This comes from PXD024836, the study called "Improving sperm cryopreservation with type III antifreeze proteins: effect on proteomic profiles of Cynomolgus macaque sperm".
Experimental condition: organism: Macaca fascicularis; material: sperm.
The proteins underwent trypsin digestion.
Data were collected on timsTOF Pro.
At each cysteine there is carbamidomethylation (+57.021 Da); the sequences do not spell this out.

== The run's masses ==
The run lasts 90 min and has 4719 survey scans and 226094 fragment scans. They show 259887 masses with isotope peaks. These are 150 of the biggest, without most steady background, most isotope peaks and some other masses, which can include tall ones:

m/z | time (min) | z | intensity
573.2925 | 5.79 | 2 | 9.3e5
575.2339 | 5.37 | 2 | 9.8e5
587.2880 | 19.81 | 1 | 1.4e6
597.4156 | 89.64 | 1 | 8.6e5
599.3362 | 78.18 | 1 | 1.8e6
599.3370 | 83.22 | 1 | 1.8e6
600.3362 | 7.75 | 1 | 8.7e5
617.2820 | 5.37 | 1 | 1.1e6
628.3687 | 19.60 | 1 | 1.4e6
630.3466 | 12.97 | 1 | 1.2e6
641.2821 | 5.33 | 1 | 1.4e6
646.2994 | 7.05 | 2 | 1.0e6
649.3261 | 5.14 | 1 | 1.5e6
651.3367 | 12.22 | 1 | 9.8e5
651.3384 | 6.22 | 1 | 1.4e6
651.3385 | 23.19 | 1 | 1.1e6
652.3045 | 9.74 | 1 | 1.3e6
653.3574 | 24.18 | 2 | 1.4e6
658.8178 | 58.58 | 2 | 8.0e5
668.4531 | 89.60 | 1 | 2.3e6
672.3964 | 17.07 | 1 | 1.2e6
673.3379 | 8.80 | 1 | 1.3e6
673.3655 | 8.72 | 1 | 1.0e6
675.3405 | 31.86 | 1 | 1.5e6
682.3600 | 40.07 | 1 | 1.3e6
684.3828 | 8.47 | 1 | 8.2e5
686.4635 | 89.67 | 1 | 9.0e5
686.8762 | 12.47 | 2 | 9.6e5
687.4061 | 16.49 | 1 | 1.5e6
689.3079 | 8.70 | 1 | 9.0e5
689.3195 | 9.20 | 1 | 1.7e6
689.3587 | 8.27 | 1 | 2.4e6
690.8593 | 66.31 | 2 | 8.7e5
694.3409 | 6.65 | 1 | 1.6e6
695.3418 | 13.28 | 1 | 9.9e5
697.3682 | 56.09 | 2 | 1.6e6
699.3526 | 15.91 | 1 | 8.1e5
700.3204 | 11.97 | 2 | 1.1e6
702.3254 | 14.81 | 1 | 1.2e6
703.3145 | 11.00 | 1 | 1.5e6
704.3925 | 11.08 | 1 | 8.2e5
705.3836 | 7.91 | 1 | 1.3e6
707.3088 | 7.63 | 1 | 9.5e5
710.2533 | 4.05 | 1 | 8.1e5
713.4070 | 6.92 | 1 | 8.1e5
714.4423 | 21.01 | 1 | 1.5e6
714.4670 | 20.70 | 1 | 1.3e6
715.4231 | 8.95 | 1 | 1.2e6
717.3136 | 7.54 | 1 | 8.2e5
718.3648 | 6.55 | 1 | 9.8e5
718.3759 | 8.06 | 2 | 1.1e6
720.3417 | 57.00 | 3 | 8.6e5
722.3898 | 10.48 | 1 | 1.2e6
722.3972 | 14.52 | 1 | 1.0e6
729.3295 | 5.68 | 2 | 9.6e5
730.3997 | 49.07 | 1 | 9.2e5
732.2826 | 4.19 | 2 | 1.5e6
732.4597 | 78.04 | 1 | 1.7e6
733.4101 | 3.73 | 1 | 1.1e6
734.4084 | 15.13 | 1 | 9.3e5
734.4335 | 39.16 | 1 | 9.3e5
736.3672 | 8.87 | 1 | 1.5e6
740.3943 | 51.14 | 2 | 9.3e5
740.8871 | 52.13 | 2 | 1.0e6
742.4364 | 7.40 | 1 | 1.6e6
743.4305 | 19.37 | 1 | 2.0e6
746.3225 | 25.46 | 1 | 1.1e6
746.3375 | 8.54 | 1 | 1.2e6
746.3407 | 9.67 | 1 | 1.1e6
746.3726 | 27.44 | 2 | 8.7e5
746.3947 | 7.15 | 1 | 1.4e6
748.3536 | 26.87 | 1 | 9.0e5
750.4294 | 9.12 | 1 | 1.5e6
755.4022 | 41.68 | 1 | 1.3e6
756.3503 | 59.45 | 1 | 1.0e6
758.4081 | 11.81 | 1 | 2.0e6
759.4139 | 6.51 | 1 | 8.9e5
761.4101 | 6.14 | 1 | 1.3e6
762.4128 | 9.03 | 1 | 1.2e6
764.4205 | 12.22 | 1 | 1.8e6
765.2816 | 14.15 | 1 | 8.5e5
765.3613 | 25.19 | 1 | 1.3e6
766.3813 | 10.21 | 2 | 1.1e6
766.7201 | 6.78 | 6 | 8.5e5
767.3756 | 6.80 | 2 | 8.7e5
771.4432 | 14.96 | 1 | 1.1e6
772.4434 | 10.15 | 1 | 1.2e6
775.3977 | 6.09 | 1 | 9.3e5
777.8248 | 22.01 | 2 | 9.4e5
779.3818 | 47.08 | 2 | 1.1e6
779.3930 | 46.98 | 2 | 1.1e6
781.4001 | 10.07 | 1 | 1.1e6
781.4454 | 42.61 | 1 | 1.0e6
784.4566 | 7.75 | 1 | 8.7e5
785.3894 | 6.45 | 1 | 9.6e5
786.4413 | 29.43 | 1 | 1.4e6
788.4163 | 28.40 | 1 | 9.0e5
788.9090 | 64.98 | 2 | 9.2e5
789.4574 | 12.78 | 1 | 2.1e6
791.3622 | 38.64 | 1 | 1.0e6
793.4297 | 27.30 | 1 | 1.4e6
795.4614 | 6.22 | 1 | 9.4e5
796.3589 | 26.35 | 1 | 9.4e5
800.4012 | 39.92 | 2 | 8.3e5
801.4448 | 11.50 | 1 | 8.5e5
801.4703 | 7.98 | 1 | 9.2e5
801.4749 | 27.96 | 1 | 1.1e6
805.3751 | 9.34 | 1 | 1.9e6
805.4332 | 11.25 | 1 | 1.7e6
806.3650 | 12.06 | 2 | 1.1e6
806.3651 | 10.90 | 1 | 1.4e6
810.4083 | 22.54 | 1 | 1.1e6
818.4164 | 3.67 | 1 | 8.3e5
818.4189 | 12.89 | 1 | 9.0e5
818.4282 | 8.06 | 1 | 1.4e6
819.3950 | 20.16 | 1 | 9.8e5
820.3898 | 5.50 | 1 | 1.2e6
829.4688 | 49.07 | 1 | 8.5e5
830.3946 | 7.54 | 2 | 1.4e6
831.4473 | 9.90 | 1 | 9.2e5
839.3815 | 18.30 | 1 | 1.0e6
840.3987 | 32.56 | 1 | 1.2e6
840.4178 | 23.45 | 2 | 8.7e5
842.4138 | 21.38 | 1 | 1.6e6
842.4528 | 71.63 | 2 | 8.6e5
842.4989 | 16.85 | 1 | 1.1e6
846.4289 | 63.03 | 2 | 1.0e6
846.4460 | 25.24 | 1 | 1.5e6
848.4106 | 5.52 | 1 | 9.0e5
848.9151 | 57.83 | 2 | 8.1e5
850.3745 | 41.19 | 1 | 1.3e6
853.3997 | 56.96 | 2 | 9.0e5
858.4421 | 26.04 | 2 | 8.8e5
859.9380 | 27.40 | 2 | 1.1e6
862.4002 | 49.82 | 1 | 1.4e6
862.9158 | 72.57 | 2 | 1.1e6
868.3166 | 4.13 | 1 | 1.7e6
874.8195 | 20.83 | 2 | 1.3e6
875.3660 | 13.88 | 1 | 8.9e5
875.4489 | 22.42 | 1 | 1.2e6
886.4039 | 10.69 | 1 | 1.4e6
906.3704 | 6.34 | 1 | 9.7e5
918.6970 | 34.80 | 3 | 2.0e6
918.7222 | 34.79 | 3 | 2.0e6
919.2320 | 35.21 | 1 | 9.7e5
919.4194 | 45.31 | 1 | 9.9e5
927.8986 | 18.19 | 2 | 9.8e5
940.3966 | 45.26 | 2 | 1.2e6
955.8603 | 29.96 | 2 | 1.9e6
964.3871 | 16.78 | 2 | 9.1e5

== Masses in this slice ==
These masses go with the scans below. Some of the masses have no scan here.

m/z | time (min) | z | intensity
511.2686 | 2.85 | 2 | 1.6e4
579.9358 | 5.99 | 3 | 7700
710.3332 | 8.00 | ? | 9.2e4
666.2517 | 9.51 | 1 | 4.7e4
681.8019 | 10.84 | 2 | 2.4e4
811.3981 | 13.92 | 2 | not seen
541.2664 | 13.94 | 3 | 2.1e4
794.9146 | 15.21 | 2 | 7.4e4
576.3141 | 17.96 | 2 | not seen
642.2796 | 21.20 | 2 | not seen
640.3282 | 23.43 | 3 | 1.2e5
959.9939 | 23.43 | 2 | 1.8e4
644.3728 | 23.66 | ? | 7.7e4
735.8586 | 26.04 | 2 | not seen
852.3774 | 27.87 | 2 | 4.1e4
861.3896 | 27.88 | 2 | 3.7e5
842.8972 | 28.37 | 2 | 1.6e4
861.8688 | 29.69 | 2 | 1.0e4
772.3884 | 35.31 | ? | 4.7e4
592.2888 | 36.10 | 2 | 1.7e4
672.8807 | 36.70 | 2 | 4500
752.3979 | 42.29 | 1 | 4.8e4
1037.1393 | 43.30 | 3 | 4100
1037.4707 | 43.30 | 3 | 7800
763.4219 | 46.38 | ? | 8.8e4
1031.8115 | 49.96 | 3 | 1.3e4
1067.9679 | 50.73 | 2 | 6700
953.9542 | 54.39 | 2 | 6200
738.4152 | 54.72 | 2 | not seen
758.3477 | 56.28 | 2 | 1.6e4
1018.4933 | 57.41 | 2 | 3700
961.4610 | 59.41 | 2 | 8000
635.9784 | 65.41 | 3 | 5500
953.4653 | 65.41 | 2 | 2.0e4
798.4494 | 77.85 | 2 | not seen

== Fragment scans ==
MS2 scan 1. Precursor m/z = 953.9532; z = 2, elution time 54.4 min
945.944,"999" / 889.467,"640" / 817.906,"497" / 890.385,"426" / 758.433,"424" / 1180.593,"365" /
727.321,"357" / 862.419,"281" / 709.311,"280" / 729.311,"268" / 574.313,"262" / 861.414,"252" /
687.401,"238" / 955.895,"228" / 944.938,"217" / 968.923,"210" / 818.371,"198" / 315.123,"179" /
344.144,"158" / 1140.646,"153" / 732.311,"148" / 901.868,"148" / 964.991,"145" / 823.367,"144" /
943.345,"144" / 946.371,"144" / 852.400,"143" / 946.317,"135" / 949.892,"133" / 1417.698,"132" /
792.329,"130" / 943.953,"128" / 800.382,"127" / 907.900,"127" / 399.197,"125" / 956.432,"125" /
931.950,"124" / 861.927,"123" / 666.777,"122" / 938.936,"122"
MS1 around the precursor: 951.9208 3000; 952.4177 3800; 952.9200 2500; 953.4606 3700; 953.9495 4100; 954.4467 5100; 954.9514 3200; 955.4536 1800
Explained peaks:
y5	574.31
y6 +L	687.40
y7 +A	758.43
y8 +M	889.47
y10 +YQ	1180.59
y14^2	817.91
y15^2 +S	861.41
b7	727.32
b8 +Y	890.39
y15-H2O^2	852.40
b7-H2O	709.31
parent-H2O^2	944.94
Putative peptide: GQSPEDIYQMALN(+0.98)QALK - fair, 70%; or GQSPEDIYQMALNQ(+0.98)ALK - speculative, 25%
Positional isomers that this scan does not fully resolve.

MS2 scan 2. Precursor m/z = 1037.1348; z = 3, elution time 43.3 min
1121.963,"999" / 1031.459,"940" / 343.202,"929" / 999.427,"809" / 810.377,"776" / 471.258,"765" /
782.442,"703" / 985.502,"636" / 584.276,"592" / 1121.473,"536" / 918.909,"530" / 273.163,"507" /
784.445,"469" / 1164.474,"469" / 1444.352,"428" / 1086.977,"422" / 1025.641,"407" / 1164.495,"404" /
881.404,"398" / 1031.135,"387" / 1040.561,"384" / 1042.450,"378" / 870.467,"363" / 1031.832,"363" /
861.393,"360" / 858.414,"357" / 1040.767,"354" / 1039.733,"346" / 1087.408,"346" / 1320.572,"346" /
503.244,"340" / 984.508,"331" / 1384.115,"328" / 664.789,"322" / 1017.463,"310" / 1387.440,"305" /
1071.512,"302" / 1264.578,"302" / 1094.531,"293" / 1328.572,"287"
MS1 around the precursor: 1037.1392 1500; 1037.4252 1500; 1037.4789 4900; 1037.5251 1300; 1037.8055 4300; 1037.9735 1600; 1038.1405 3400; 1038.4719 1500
Explained peaks:
y3 +APR	343.20
y4 +Q	471.26
y7 +PTL	782.44
y9 +DS	984.51
y18^2	1071.51
b5	584.28
b7 +PE	810.38
b8 +A	881.40
b17^2	999.43
b20^2 +QDS	1164.50
b24^2	1384.12
y10-H2O	1094.53
parent-H2O^3	1031.14
parent-NH3^3	1031.46
Putative peptide: FHLGEPEASTQFM(+15.99)TQNYQDSPTLQAPR - good, 90%

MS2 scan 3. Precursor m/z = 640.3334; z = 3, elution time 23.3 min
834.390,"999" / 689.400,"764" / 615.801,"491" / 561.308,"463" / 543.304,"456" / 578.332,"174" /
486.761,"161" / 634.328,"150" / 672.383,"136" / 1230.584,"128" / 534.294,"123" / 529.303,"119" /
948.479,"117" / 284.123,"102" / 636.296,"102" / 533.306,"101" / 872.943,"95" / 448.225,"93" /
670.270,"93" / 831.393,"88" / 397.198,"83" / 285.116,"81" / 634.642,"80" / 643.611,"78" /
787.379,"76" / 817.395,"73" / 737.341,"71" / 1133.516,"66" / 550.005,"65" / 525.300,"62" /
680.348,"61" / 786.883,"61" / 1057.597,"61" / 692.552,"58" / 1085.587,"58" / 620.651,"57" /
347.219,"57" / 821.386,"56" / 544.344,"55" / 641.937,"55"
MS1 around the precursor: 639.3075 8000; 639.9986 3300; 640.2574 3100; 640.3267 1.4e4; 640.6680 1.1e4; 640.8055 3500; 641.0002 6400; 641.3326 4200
Explained peaks:
y5	636.30
y6 +T	737.34
y7 +P	834.39
y11	1230.58
y11^2	615.80
b4	448.23
b5 +L	561.31
b6 +K	689.40
b9^2 +PGE	486.76
b10 +L	1085.59
b10^2	543.30
b14^2	786.88
y16-H2O^2	872.94
b6-NH3	672.38
b10-H2O^2	534.29
a10	1057.60
parent-H2O^3	634.33
int. PGE	284.12
b14^2 iso1	787.38
Putative peptide: RYAGLKPGELPTCESLK - firm, 99%

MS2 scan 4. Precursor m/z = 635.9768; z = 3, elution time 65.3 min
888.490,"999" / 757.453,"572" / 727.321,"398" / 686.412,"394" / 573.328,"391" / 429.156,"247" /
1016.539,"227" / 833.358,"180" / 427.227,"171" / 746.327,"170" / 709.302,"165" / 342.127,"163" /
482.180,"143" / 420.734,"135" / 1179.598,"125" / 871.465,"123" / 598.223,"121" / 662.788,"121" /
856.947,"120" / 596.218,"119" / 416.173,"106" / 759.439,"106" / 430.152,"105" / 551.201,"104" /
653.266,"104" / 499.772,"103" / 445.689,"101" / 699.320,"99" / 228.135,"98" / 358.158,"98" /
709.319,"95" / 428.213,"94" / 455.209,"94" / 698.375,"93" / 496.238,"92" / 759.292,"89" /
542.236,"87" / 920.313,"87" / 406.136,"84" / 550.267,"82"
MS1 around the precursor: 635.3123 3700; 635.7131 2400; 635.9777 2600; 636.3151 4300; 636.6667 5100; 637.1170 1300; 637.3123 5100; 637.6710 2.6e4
Explained peaks:
y5	573.33
y6 +L	686.41
y7 +A	757.45
y8 +M	888.49
y9 +Q	1016.54
y10 +Y	1179.60
b7	727.32
y8-NH3	871.47
b5-NH3	482.18
b6-H2O	596.22
b7-H2O	709.32
a7	699.32
int. PED	342.13
int. EDI	358.16
int. ALNQ	427.23
int. SPED	429.16
int. PEDI	455.21
int. PEDIYQ	746.33
Putative peptide: GQSPEDIYQMALNQALK - good, 90%

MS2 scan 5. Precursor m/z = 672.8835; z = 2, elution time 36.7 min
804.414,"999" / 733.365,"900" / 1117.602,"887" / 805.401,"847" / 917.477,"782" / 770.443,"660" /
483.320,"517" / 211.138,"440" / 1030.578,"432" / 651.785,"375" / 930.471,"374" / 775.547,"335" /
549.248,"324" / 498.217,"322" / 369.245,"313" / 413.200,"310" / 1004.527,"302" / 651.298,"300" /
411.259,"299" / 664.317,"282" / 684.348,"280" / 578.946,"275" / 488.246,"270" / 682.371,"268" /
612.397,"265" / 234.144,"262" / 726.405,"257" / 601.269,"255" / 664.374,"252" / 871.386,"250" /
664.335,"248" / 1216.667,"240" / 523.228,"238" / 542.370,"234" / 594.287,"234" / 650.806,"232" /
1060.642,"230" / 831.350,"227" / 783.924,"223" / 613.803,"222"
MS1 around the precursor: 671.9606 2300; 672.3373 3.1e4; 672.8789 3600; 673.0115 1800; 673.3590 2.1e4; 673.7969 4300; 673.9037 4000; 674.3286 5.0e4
Explained peaks:
y2 +SK	234.14
y5 +DEA	549.25
y7 +AI	733.37
y8 +A	804.41
y9 +L	917.48
y10 +I	1030.58
y11 +S	1117.60
y12 +V	1216.67
b6	612.40
b4-NH3	411.26
parent-NH3^2	664.37
int. ILAA	369.25
Putative peptide: KVSILAAIDEASK - firm, 99%

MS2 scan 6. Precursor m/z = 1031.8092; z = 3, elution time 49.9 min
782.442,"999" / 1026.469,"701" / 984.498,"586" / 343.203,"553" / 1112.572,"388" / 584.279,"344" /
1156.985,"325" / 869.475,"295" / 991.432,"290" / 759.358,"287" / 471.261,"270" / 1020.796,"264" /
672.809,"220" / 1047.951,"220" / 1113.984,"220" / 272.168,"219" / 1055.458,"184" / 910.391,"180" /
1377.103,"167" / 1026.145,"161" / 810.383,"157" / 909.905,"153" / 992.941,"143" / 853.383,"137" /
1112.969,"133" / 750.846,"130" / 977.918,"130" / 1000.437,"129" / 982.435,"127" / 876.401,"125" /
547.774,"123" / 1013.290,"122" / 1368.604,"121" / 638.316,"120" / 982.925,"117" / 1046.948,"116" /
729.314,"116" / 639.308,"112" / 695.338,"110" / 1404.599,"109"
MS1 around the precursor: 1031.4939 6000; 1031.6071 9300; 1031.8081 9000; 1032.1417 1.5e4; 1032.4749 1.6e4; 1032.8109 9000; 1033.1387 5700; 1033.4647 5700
Compared with scan 2, this peptide measures about 15.98 Da lighter. The peaks in common include scan 2's b5, b7, y3, y4, y7 and y9. Moved by the same mass, divided by the ion's charge: that scan's b17^2 to 991.43.
Explained peaks:
y2 +PR	272.17
y3 +A	343.20
y4 +Q	471.26
y7 +PTL	782.44
y8 +S	869.48
y9 +D	984.50
y10 +Q	1112.57
y11^2 +Y	638.32
y12^2 +N	695.34
y13^2 +Q	759.36
b5	584.28
b7 +PE	810.38
b12^2	672.81
b16^2	909.91
b17^2 +Y	991.43
b18^2 +Q	1055.46
b19^2 +D	1112.97
y10-H2O^2	547.77
y13-NH3^2	750.85
b13-H2O^2	729.31
b17-H2O^2	982.44
b17-NH3^2	982.93
b18-NH3^2	1046.95
parent-NH3^3	1026.15
Putative peptide: FHLGEPEASTQFMTQNYQDSPTLQAPR - firm, 99%

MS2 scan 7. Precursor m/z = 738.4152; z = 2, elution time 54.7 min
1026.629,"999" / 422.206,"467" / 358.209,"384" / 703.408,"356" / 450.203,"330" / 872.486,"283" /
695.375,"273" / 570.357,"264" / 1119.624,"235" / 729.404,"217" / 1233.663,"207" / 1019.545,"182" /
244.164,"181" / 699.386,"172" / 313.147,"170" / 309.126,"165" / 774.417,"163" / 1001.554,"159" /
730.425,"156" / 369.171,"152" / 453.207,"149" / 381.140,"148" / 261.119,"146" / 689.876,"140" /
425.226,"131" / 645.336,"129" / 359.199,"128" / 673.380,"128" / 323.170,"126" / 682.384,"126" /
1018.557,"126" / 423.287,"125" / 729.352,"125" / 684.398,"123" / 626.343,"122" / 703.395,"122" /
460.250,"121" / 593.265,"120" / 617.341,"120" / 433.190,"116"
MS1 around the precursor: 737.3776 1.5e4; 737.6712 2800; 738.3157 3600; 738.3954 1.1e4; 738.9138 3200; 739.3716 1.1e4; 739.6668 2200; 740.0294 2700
Explained peaks:
y2 +PK	244.16
y3 +N	358.21
y6 +VFV	703.41
y9 +PLL	1026.63
y12^2 +NTH	689.88
b3 +PNT	313.15
b4 +H	450.20
b8	872.49
b9 +F	1019.55
b4-NH3	433.19
b9-H2O	1001.55
parent-H2O^2	729.40
int. VFVN	460.25
int. PLLVF	570.36
Putative peptide: PNTHPLLVFVNPK - firm, 99%

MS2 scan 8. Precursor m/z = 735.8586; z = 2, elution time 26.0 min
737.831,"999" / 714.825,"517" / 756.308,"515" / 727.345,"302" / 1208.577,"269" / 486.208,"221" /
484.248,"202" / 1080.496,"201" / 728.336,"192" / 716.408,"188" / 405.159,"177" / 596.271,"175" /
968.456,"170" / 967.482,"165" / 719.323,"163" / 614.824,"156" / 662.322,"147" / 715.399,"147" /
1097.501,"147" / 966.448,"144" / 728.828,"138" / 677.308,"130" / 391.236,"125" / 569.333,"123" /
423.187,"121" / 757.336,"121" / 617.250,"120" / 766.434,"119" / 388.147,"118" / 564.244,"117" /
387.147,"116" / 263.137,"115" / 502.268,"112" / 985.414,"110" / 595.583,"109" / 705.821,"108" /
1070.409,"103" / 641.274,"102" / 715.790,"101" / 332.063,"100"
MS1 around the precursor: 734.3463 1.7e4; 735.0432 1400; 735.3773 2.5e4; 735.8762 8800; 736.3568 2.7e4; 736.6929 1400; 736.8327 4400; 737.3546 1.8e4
Explained peaks:
y2 +PF	263.14
y3 +K	391.24
y6 +PIN	715.40
y8 +HD	967.48
y8^2	484.25
b4	405.16
b6 +VH	641.27
b7 +D	756.31
b9 +PI	966.45
b10 +N	1080.50
b11 +K	1208.58
b4-H2O	387.15
b5-H2O	486.21
b11-NH3^2	596.27
parent-NH3^2	727.35
Putative peptide: DSTTVHDPINKPF - firm, 99%

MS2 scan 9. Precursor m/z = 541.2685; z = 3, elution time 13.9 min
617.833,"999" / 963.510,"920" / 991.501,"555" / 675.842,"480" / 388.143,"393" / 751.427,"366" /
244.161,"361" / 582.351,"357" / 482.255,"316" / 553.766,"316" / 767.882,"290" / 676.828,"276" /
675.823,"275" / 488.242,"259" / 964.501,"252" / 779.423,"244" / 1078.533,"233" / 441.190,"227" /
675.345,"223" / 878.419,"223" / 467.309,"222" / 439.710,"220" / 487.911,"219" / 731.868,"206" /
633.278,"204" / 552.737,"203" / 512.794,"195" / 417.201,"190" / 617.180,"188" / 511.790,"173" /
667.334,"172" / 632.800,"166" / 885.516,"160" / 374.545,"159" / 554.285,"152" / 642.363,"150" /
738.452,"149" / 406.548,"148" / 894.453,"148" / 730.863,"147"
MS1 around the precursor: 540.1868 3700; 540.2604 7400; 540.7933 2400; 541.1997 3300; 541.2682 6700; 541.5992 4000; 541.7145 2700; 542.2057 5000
Explained peaks:
y2 +PK	244.16
y6	582.35
y7 +R	738.45
y8 +F	885.52
y9^2 +H	511.79
y11^2 +PD	617.83
y12^2 +D	675.35
y14^2 +GQ	767.88
b4	388.14
b12^2	633.28
y13-NH3^2	730.86
Putative peptide: SGQDPDHFRPAGLPK - firm, 99%

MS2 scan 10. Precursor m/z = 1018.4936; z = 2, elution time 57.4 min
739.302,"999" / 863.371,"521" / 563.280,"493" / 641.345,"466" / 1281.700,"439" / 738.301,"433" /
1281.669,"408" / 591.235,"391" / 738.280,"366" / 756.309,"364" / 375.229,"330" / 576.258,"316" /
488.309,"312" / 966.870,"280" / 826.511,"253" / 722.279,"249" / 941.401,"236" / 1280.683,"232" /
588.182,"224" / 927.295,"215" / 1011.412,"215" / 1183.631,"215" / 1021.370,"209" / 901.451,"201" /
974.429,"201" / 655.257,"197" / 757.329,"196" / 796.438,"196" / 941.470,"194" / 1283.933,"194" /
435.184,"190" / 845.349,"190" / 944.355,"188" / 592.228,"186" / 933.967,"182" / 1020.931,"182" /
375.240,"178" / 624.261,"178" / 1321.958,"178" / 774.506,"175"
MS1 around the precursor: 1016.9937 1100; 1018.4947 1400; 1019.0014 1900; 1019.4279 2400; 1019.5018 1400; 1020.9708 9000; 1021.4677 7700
Explained peaks:
y3 +TVR	375.24
y4 +I	488.31
y7 +PIQ	826.51
y10 +ENN	1183.63
y11 +P	1280.68
b4	435.18
b7 +SSF	756.31
b6-H2O	591.24
b7-H2O	738.30
Putative peptide: ATDFSSFPENNPIQITVR - good, 90%

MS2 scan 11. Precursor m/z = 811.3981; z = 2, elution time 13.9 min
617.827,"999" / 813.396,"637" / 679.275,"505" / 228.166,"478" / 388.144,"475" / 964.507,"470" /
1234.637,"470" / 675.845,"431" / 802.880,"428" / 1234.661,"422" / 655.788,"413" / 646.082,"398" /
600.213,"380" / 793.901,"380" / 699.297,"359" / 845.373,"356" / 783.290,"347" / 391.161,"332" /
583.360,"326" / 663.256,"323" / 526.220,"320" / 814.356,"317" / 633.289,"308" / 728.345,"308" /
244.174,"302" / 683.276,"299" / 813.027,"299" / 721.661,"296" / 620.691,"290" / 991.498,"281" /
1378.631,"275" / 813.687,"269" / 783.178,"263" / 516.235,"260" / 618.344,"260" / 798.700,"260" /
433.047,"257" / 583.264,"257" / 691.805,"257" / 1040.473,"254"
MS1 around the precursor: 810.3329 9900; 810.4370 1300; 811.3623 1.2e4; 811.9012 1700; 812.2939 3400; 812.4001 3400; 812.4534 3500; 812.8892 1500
Explained peaks:
y11	1234.66
y11^2	617.83
b4	388.14
b6 +PD	600.21
b9 +HFR	1040.47
b12^2 +PAG	633.29
b13 +L	1378.63
parent-NH3^2	802.88
Putative peptide: SGQDPDHFRPAGLPK - tentative, 40%

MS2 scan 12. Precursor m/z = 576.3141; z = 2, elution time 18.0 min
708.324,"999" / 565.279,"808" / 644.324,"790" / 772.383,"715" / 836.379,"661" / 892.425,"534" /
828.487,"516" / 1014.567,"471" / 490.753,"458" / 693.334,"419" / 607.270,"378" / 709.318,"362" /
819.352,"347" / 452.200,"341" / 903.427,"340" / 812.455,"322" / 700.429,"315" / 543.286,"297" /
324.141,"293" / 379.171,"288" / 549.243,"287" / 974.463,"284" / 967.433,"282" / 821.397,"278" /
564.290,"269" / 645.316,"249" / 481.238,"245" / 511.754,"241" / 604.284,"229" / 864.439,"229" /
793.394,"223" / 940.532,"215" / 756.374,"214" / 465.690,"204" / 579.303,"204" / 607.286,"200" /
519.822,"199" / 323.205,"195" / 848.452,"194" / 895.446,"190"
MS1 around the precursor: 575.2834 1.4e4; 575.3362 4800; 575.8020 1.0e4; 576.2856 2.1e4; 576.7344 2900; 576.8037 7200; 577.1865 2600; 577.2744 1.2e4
Explained peaks:
y6	700.43
y7 +Q	828.49
y8 +W	1014.57
b2 +HW	324.14
b3 +Q	452.20
b4 +I	565.28
b5 +Q	693.33
b6 +Q	821.40
b7 +A	892.43
a7	864.44
Putative peptide: HWQIQQALK - firm, 99%

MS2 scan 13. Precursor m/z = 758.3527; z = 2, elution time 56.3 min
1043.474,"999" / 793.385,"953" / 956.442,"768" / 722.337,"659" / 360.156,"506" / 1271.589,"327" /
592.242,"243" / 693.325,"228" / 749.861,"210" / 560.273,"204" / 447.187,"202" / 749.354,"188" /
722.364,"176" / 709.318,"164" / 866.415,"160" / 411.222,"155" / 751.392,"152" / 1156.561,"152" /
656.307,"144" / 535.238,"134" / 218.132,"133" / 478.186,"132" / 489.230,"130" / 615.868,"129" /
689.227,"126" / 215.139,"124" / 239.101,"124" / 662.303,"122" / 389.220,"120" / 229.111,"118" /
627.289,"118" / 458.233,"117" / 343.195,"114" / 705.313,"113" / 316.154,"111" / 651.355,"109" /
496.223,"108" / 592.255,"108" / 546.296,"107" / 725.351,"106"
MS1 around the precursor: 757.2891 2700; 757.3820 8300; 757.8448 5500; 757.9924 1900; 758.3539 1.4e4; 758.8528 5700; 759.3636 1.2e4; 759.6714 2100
Explained peaks:
y6	722.34
y7 +A	793.39
y8 +Y	956.44
y9 +S	1043.47
y10 +L	1156.56
y11 +D	1271.59
b3 +MID	360.16
b5 +LS	560.27
y6-NH3	705.31
y11-H2O^2	627.29
parent-H2O^2	749.35
int. TL	215.14
parent-H2O^2 iso1	749.86
Putative peptide: MIDLSYASDTLMR - firm, 99%

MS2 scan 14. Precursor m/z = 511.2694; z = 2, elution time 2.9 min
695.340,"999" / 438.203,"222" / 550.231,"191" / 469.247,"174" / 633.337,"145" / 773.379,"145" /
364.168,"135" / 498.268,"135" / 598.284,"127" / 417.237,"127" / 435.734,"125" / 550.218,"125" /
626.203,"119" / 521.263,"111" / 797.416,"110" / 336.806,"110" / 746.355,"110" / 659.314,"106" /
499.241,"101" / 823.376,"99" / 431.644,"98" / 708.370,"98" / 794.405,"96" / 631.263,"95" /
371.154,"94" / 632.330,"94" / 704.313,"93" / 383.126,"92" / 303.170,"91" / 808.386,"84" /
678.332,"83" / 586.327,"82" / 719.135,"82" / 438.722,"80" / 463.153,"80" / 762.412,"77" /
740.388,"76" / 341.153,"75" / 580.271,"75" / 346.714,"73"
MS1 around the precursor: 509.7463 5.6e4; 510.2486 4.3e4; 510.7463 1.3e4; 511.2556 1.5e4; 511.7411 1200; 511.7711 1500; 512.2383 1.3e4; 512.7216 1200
Explained peaks:
y4	469.25
y5 +E	598.28
y6 +P	695.34
y7 +V	794.41
y6-NH3	678.33
Putative peptide: GAVVPEHGQK - good, 90%

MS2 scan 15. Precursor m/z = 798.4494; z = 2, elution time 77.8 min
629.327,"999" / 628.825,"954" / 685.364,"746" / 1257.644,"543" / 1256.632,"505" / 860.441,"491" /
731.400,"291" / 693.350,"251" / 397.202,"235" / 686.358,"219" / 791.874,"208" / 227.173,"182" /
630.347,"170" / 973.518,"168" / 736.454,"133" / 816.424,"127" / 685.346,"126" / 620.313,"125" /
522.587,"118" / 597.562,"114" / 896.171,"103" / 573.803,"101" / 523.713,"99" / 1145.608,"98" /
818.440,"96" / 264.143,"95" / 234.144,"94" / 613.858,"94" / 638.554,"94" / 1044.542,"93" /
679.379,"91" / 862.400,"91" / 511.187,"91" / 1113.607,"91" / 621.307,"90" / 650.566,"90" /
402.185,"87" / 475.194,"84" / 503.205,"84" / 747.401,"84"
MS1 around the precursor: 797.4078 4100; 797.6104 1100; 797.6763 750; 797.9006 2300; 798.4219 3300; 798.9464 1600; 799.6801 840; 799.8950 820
Explained peaks:
y5	630.35
y6 +T	731.40
y7 +E	860.44
y8 +I	973.52
y9 +A	1044.54
y11 +PD	1256.63
y11^2	628.83
y12^2 +L	685.36
b2 +LL	227.17
b7	736.45
y11-NH3^2	620.31
int. LPDA	397.20
y11^2 iso1	629.33
y11 iso1	1257.64
Putative peptide: LLLPDAIETLDNLR - good, 90%

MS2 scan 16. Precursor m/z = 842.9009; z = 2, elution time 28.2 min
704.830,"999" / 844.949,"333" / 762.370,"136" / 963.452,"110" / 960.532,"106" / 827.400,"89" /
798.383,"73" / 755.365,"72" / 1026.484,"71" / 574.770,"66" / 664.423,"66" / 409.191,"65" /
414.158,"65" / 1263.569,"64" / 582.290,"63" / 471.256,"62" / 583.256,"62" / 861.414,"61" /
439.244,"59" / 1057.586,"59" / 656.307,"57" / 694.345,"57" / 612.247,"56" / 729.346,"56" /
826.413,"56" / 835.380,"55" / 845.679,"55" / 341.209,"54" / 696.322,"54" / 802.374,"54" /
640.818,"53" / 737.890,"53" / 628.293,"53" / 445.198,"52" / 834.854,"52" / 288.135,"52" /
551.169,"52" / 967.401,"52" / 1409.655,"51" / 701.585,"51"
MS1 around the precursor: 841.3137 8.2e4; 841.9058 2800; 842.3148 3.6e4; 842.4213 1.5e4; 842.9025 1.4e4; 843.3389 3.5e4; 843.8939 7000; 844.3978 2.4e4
Explained peaks:
y6	755.37
y7 +A	826.41
y8 +H	963.45
y10^2 +NA	574.77
y11^2 +Y	656.31
y12^2 +P	704.83
y12-NH3^2	696.32
int. PYNAH	583.26
Putative peptide: YLPYNAHAASYTWK - good, 90%

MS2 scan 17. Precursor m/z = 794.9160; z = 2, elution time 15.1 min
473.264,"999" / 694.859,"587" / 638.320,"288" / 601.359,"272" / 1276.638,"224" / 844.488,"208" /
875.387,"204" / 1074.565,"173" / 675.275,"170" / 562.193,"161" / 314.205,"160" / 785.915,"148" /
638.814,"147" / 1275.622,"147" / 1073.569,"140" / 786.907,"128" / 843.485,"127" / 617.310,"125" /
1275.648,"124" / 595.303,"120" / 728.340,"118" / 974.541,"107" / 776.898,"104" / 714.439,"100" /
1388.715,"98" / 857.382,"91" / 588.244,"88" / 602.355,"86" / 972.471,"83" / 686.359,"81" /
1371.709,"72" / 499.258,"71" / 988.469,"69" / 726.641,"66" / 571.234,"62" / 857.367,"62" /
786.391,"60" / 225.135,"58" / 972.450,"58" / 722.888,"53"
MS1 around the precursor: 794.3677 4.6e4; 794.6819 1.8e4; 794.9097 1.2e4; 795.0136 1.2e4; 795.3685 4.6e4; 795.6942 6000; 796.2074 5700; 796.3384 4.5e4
Explained peaks:
y4	473.26
y5 +K	601.36
y6 +I	714.44
y7 +E	843.49
y9 +TE	1073.57
y11 +SD	1275.65
y11^2	638.32
y12 +I	1388.72
y12^2	694.86
b3 +TVI	314.21
b6 +SDT	617.31
b8 +EE	875.39
b9 +I	988.47
y12-NH3	1371.71
y12-NH3^2	686.36
b7-H2O	728.34
b8-H2O	857.38
parent-H2O^2	785.92
parent-NH3^2	786.39
y9 iso1	1074.57
Putative peptide: TVISDTEEIKPQTK - firm, 98%

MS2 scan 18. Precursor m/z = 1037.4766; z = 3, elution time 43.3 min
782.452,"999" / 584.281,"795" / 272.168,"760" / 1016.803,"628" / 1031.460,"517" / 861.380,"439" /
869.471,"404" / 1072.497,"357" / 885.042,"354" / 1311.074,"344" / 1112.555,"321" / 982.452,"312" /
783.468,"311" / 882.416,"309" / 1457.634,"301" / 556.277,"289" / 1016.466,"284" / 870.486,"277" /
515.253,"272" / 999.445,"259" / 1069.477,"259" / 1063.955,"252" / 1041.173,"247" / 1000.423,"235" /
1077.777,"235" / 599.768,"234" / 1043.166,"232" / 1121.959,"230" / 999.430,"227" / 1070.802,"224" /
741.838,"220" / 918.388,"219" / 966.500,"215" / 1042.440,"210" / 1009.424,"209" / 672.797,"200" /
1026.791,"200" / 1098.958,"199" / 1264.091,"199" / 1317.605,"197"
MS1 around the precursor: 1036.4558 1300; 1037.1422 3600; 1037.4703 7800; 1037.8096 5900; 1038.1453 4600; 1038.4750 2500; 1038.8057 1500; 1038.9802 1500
Explained peaks:
y2 +PR	272.17
y7	782.45
y8 +S	869.47
y10 +QD	1112.56
b5	584.28
b10	1069.48
b12^2 +QF	672.80
b17^2	999.45
y9-H2O	966.50
b23-H2O^2	1311.07
a5	556.28
parent-NH3^3	1031.46
Putative peptide: FHLGEPEASTQFM(+15.99)TQNYQDSPTLQAPR picked at isotope +1 - tentative, 55%

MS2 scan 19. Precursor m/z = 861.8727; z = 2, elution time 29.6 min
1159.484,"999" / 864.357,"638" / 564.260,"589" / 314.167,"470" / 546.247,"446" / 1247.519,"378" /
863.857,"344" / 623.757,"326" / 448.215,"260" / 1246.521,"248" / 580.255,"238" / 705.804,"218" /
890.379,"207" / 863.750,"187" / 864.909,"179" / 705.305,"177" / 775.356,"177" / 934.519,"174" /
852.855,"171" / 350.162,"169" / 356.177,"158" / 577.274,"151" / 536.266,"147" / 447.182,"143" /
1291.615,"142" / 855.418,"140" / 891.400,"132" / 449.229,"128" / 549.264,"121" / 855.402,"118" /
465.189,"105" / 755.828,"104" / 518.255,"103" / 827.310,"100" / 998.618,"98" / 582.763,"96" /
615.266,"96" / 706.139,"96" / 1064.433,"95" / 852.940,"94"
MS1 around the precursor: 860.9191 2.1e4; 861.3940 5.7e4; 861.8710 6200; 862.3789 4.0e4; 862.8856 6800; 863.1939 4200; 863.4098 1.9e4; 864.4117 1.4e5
Explained peaks:
y3 +DWK	448.22
y6 +QAQ	775.36
y10	1159.48
y10^2	580.26
y11 +S	1246.52
y11^2	623.76
b3 +VDV	314.17
b5 +YS	564.26
b5-H2O	546.25
a5	536.27
y11 iso1	1247.52
Putative peptide: VDVYSPGDN(+0.98)QAQDWK - fair, 65%

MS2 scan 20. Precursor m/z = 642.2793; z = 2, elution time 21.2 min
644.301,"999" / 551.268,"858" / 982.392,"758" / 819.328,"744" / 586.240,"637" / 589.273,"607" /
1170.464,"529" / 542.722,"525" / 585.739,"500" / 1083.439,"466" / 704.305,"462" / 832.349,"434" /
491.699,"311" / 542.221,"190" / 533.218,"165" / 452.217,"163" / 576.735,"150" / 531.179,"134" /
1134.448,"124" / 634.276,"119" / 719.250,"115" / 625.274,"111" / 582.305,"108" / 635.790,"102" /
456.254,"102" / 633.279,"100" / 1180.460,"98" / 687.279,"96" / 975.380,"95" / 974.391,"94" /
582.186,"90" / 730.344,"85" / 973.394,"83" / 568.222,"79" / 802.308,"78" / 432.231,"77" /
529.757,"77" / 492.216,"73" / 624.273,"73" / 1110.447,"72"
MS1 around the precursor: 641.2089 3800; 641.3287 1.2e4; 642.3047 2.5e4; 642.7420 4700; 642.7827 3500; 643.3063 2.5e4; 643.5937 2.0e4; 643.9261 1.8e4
Explained peaks:
y3 +YNR	452.22
y4 +H	589.27
y5 +D	704.31
y6 +D	819.33
y7 +Y	982.39
y7^2	491.70
y8 +T	1083.44
y8^2	542.22
y9 +S	1170.46
y9^2	585.74
b7	832.35
y5-NH3	687.28
y6-NH3	802.31
y8-H2O^2	533.22
y9-H2O^2	576.74
parent-H2O^2	633.28
int. YDDH	531.18
y9^2 iso1	586.24
Putative peptide: ISTYDDHYNR - firm, 99%

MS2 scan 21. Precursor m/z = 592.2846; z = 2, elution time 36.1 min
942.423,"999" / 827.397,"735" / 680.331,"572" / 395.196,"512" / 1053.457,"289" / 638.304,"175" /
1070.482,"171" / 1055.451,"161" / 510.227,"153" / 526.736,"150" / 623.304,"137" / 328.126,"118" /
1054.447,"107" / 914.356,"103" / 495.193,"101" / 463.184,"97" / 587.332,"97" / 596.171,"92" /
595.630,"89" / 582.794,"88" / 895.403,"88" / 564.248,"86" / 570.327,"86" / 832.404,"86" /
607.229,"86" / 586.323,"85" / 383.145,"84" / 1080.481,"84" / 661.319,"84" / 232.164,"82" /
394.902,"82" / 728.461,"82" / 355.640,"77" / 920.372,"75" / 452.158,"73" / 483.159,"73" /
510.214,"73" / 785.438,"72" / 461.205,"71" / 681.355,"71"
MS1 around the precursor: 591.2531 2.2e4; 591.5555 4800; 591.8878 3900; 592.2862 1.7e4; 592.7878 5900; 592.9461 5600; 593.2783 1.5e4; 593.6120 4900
Explained peaks:
y3 +GYR	395.20
y4 +D	510.23
y5 +L	623.30
y6 +G	680.33
y7 +F	827.40
y8 +D	942.42
y9 +Q	1070.48
y9-NH3	1053.46
y9-H2O^2	526.74
Putative peptide: LQDFGLDGYR - firm, 99%

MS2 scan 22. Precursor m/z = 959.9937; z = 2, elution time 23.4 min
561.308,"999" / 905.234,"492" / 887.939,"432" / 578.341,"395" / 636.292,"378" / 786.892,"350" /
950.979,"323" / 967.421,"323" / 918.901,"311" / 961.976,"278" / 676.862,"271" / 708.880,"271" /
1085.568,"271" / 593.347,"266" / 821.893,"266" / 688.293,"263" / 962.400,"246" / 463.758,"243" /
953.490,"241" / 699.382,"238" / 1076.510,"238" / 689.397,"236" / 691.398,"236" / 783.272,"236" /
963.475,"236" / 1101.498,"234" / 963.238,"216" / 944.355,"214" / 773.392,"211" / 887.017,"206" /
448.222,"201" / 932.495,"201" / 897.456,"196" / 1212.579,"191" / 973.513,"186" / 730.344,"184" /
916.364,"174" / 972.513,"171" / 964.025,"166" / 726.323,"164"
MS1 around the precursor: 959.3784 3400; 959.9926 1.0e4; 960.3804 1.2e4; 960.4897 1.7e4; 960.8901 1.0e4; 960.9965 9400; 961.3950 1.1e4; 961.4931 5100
Same neutral mass as scan 3, in a different charge state and at about the same time. Recurring here: scan 3's b4, b5, b6, b14^2 and y5.
Explained peaks:
y5	636.29
y9	1076.51
b4	448.22
b5 +L	561.31
b6 +K	689.40
b9 +PGE	972.51
b14^2	786.89
y11-H2O	1212.58
b15-NH3^2	821.89
parent-H2O^2	950.98
b9 iso1	973.51
Putative peptide: RYAGLKPGELPTCESLK - good, 90%

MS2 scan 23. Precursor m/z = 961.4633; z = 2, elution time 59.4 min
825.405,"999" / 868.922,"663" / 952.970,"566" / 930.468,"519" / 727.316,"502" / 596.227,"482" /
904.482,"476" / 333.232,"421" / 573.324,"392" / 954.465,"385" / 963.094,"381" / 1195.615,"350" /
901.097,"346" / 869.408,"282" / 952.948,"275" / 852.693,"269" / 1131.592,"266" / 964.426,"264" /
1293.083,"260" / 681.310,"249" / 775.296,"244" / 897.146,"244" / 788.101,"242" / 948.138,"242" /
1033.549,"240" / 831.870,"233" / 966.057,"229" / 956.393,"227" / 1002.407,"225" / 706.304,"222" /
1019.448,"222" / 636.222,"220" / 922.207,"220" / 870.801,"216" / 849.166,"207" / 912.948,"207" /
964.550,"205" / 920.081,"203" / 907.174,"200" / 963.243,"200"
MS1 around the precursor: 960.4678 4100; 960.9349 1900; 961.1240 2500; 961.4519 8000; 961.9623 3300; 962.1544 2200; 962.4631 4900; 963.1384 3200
Against scan 4, the neutral mass is about 16.00 Da heavier. Recurring here: scan 4's b7 and y5. Moved by the same mass: scan 4's y8 to 904.48.
Explained peaks:
y5	573.32
y8 +M(+15.99)AL	904.48
y14^2	825.41
y15^2 +S	868.92
b7	727.32
b6-H2O	596.23
parent-NH3^2	952.95
Putative peptide: GQSPEDIYQM(+15.99)ALNQALK - good, 90%

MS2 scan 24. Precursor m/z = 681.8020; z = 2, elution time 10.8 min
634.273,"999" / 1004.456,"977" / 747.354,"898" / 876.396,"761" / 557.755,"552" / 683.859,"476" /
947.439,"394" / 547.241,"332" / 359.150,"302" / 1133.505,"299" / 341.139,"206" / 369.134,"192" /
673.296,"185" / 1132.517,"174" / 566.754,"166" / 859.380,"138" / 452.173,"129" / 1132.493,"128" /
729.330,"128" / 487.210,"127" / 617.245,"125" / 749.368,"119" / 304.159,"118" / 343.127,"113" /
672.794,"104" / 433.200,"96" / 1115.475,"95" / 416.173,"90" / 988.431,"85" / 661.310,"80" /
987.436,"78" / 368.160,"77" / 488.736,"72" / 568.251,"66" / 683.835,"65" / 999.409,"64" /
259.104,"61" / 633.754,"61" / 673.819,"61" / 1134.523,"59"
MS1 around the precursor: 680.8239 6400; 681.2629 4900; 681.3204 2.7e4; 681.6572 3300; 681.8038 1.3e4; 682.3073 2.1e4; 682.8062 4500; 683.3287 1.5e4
Explained peaks:
y2 +ER	304.16
y3 +E	433.20
y4 +N	547.24
y5 +S	634.27
y6 +L	747.35
y7 +E	876.40
y8 +A	947.44
y9 +G	1004.46
y10 +Q	1132.52
y10^2	566.75
b3 +TEQ	359.15
b4 +G	416.17
b5 +A	487.21
b7 +EL	729.33
y5-NH3	617.25
y7-NH3	859.38
y9-NH3	987.44
y10-NH3	1115.48
y10-H2O^2	557.76
b3-H2O	341.14
parent-H2O^2	672.79
parent-NH3^2	673.30
y9-NH3 iso1	988.43
Putative peptide: TEQGAELSNEER - firm, 99%

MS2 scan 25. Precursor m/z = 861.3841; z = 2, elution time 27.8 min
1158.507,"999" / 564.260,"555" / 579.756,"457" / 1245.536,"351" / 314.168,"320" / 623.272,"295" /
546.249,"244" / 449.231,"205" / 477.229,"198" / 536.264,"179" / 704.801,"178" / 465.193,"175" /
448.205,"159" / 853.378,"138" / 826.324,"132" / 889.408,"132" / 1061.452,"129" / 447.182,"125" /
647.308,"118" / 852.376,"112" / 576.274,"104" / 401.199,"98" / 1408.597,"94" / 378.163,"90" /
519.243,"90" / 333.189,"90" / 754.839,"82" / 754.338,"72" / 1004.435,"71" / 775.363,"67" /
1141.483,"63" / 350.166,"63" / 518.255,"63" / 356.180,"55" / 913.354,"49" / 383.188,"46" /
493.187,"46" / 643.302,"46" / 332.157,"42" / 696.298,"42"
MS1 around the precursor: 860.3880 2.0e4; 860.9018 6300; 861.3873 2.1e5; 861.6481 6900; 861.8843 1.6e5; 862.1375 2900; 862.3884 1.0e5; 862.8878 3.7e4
Explained peaks:
y2 +WK	333.19
y4 +QD	576.27
y5 +A	647.31
y6 +Q	775.36
y7 +N	889.41
y8 +D	1004.44
y9 +G	1061.45
y10 +P	1158.51
y10^2	579.76
y11 +S	1245.54
y11^2	623.27
y12 +Y	1408.60
y12^2	704.80
y13^2 +V	754.34
b3 +VDV	314.17
b4 +Y	477.23
b5 +S	564.26
y10-NH3	1141.48
b5-H2O	546.25
b6-H2O	643.30
a4	449.23
a5	536.26
parent-H2O^2	852.38
int. VYS-H2O	332.16
int. VYS	350.17
int. DVY	378.16
int. DVYS	465.19
y13^2 iso1	754.84
Putative peptide: VDVYSPGDNQAQDWK - firm, 99%

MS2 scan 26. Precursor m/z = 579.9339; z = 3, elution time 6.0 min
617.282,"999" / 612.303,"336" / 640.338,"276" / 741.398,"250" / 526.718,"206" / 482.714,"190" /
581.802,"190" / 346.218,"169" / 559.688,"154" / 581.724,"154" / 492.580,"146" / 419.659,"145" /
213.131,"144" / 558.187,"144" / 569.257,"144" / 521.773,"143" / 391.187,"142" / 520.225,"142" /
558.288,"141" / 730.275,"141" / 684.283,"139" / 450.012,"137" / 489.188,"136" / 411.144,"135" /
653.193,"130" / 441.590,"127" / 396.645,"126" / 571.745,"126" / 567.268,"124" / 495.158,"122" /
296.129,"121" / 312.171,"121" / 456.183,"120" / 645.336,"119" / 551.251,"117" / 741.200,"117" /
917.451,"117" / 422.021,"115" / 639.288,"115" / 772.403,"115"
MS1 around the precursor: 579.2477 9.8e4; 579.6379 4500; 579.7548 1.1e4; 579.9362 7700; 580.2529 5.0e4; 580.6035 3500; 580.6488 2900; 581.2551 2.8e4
Explained peaks:
y3^2 +HLR	213.13
y7	741.40
b6	569.26
b7 +D	684.28
y6-NH3^2	312.17
b6-H2O	551.25
Putative peptide: GSSLHSDPSETGASHLR - good, 90%

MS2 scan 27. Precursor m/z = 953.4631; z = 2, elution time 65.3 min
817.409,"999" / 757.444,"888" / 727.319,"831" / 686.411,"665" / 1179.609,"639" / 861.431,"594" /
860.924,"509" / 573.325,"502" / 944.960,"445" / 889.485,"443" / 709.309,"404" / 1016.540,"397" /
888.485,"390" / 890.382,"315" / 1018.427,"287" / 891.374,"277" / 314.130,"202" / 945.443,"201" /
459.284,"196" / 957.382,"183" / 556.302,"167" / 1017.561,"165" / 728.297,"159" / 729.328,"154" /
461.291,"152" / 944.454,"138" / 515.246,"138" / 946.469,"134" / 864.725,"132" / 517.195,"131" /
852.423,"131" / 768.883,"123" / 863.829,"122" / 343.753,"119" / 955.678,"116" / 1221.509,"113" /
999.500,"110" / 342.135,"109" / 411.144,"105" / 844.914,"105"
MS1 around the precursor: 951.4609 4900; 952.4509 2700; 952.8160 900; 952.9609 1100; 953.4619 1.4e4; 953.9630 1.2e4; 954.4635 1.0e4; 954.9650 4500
The same neutral mass as scan 4, in a different charge state and at about the same time. Shared peaks include scan 4's b7, y5, y6, y7, y8, y9 and y10.
Explained peaks:
y4	459.28
y5 +N	573.33
y6 +L	686.41
y7 +A	757.44
y8 +M	888.49
y9 +Q	1016.54
y10 +Y	1179.61
y13^2 +EDI	768.88
y14^2 +P	817.41
y15^2 +S	860.92
b7	727.32
b8 +Y	890.38
b9 +Q	1018.43
y5-NH3	556.30
y9-NH3	999.50
y15-NH3^2	852.42
b7-H2O	709.31
parent-H2O^2	944.45
parent-NH3^2	944.96
int. SPE	314.13
y15^2 iso1	861.43
y8 iso1	889.49
Putative peptide: GQSPEDIYQMALNQALK - firm, 99%

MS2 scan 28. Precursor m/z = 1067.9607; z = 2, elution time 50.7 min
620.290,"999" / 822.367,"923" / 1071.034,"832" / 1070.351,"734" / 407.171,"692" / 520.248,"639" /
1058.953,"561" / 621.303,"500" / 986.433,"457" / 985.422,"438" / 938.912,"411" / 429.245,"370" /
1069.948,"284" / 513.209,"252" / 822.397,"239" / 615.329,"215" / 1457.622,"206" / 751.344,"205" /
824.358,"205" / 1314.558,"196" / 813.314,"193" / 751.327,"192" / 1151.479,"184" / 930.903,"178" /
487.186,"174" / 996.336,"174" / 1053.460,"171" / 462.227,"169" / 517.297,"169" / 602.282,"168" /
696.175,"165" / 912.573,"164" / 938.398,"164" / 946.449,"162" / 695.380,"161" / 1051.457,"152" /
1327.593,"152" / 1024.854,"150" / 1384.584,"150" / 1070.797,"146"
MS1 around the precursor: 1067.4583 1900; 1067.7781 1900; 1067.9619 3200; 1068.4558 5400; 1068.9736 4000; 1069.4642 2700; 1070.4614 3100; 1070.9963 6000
Explained peaks:
y4	462.23
y6 +GT	620.29
y7 +M	751.34
y8 +A	822.37
y9 +Y	985.42
y16^2	938.40
b3 +CVF	407.17
b4 +I	520.25
b11	1384.58
y6-H2O	602.28
parent-H2O^2	1058.95
y9 iso1	986.43
Putative peptide: CVFICENNLYAMGTSAER - good, 90%

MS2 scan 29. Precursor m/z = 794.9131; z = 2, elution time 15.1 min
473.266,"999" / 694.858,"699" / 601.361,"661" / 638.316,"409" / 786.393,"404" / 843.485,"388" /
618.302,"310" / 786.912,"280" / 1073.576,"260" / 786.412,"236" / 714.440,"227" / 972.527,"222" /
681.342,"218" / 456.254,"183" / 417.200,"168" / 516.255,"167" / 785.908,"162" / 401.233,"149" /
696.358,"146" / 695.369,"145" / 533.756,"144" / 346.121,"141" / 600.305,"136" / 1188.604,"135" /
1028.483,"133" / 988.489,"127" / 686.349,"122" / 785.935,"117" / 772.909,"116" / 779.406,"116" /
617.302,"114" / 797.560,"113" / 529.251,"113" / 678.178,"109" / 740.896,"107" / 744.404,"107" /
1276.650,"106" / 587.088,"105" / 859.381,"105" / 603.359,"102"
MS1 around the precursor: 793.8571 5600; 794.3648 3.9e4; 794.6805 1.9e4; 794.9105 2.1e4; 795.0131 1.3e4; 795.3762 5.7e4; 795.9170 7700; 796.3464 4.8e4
Same precursor as scan 17 and at about the same time. Shared peaks include that scan's b9, y4, y5, y6, y7, y9, y11^2 and y12^2.
Explained peaks:
y4	473.27
y5 +K	601.36
y6 +I	714.44
y7 +E	843.49
y8 +E	972.53
y9 +T	1073.58
y10 +D	1188.60
y11^2 +S	638.32
y12^2 +I	694.86
y13^2 +V	744.40
b4	401.23
b5 +D	516.26
b6 +T	617.30
b9 +EEI	988.49
y12-NH3^2	686.35
parent-H2O^2	785.91
parent-NH3^2	786.41
int. DTE	346.12
parent-NH3^2 iso1	786.91
Putative peptide: TVISDTEEIKPQTK - firm, 98%

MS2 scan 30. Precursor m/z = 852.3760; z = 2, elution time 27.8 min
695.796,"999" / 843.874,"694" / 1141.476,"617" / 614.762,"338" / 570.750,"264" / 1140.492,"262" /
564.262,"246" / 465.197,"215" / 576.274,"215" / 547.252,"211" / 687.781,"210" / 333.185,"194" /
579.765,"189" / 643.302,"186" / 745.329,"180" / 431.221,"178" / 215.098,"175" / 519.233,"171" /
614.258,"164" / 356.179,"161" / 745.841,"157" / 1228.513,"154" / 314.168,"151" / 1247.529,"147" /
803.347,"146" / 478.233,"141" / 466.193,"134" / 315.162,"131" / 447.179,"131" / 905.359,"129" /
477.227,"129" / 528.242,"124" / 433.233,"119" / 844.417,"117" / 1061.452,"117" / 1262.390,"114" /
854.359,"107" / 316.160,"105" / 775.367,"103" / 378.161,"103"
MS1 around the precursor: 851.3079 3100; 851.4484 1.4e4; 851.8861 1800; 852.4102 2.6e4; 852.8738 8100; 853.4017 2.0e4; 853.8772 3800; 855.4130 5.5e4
Explained peaks:
y2 +WK	333.19
y4 +QD	576.27
y6 +QA	775.37
y10	1140.49
y10^2	570.75
y12^2 +YS	695.80
y13^2 +V	745.33
b2 +VD	215.10
b3 +V	314.17
b4 +Y	477.23
b5 +S	564.26
y2-NH3	316.16
b6-H2O	643.30
int. DVY	378.16
Putative peptide: VDVYSPGD(-18.01)NQAQDWK - speculative, 15%; or VDVYS(-18.01)PGDNQAQDWK - speculative, 10%
Positional isomers that this scan does not fully resolve.

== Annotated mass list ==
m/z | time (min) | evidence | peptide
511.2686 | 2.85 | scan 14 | GAVVPEHGQK
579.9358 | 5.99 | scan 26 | GSSLHSDPSETGASHLR
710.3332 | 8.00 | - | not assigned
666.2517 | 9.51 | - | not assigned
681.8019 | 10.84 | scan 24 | TEQGAELSNEER
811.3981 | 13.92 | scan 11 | SGQDPDHFRPAGLPK (only a guess)
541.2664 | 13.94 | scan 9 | SGQDPDHFRPAGLPK
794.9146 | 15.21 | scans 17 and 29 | TVISDTEEIKPQTK
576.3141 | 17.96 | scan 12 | HWQIQQALK
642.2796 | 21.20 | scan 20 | ISTYDDHYNR
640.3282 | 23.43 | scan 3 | RYAGLKPGELPTCESLK
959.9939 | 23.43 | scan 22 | RYAGLKPGELPTCESLK
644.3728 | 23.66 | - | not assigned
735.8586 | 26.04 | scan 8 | DSTTVHDPINKPF
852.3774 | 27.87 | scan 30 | VDVYSPGD(-18.01)NQAQDWK (only a guess)
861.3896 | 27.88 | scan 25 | VDVYSPGDNQAQDWK
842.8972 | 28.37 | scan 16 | YLPYNAHAASYTWK
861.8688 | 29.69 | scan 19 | VDVYSPGDN(+0.98)QAQDWK (uncertain)
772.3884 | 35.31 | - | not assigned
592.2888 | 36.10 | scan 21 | LQDFGLDGYR
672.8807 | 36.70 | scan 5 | KVSILAAIDEASK
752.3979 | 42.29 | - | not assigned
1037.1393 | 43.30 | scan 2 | FHLGEPEASTQFM(+15.99)TQNYQDSPTLQAPR
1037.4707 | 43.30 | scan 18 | FHLGEPEASTQFM(+15.99)TQNYQDSPTLQAPR picked at isotope +1 (uncertain)
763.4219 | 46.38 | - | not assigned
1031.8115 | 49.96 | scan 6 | FHLGEPEASTQFMTQNYQDSPTLQAPR
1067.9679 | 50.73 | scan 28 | CVFICENNLYAMGTSAER
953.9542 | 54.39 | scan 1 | GQSPEDIYQMALN(+0.98)QALK (site uncertain)
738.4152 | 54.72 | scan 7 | PNTHPLLVFVNPK
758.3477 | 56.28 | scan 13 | MIDLSYASDTLMR
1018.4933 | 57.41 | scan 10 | ATDFSSFPENNPIQITVR
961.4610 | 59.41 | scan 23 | GQSPEDIYQM(+15.99)ALNQALK
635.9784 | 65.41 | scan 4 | GQSPEDIYQMALNQALK
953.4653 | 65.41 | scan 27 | GQSPEDIYQMALNQALK
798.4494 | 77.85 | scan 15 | LLLPDAIETLDNLR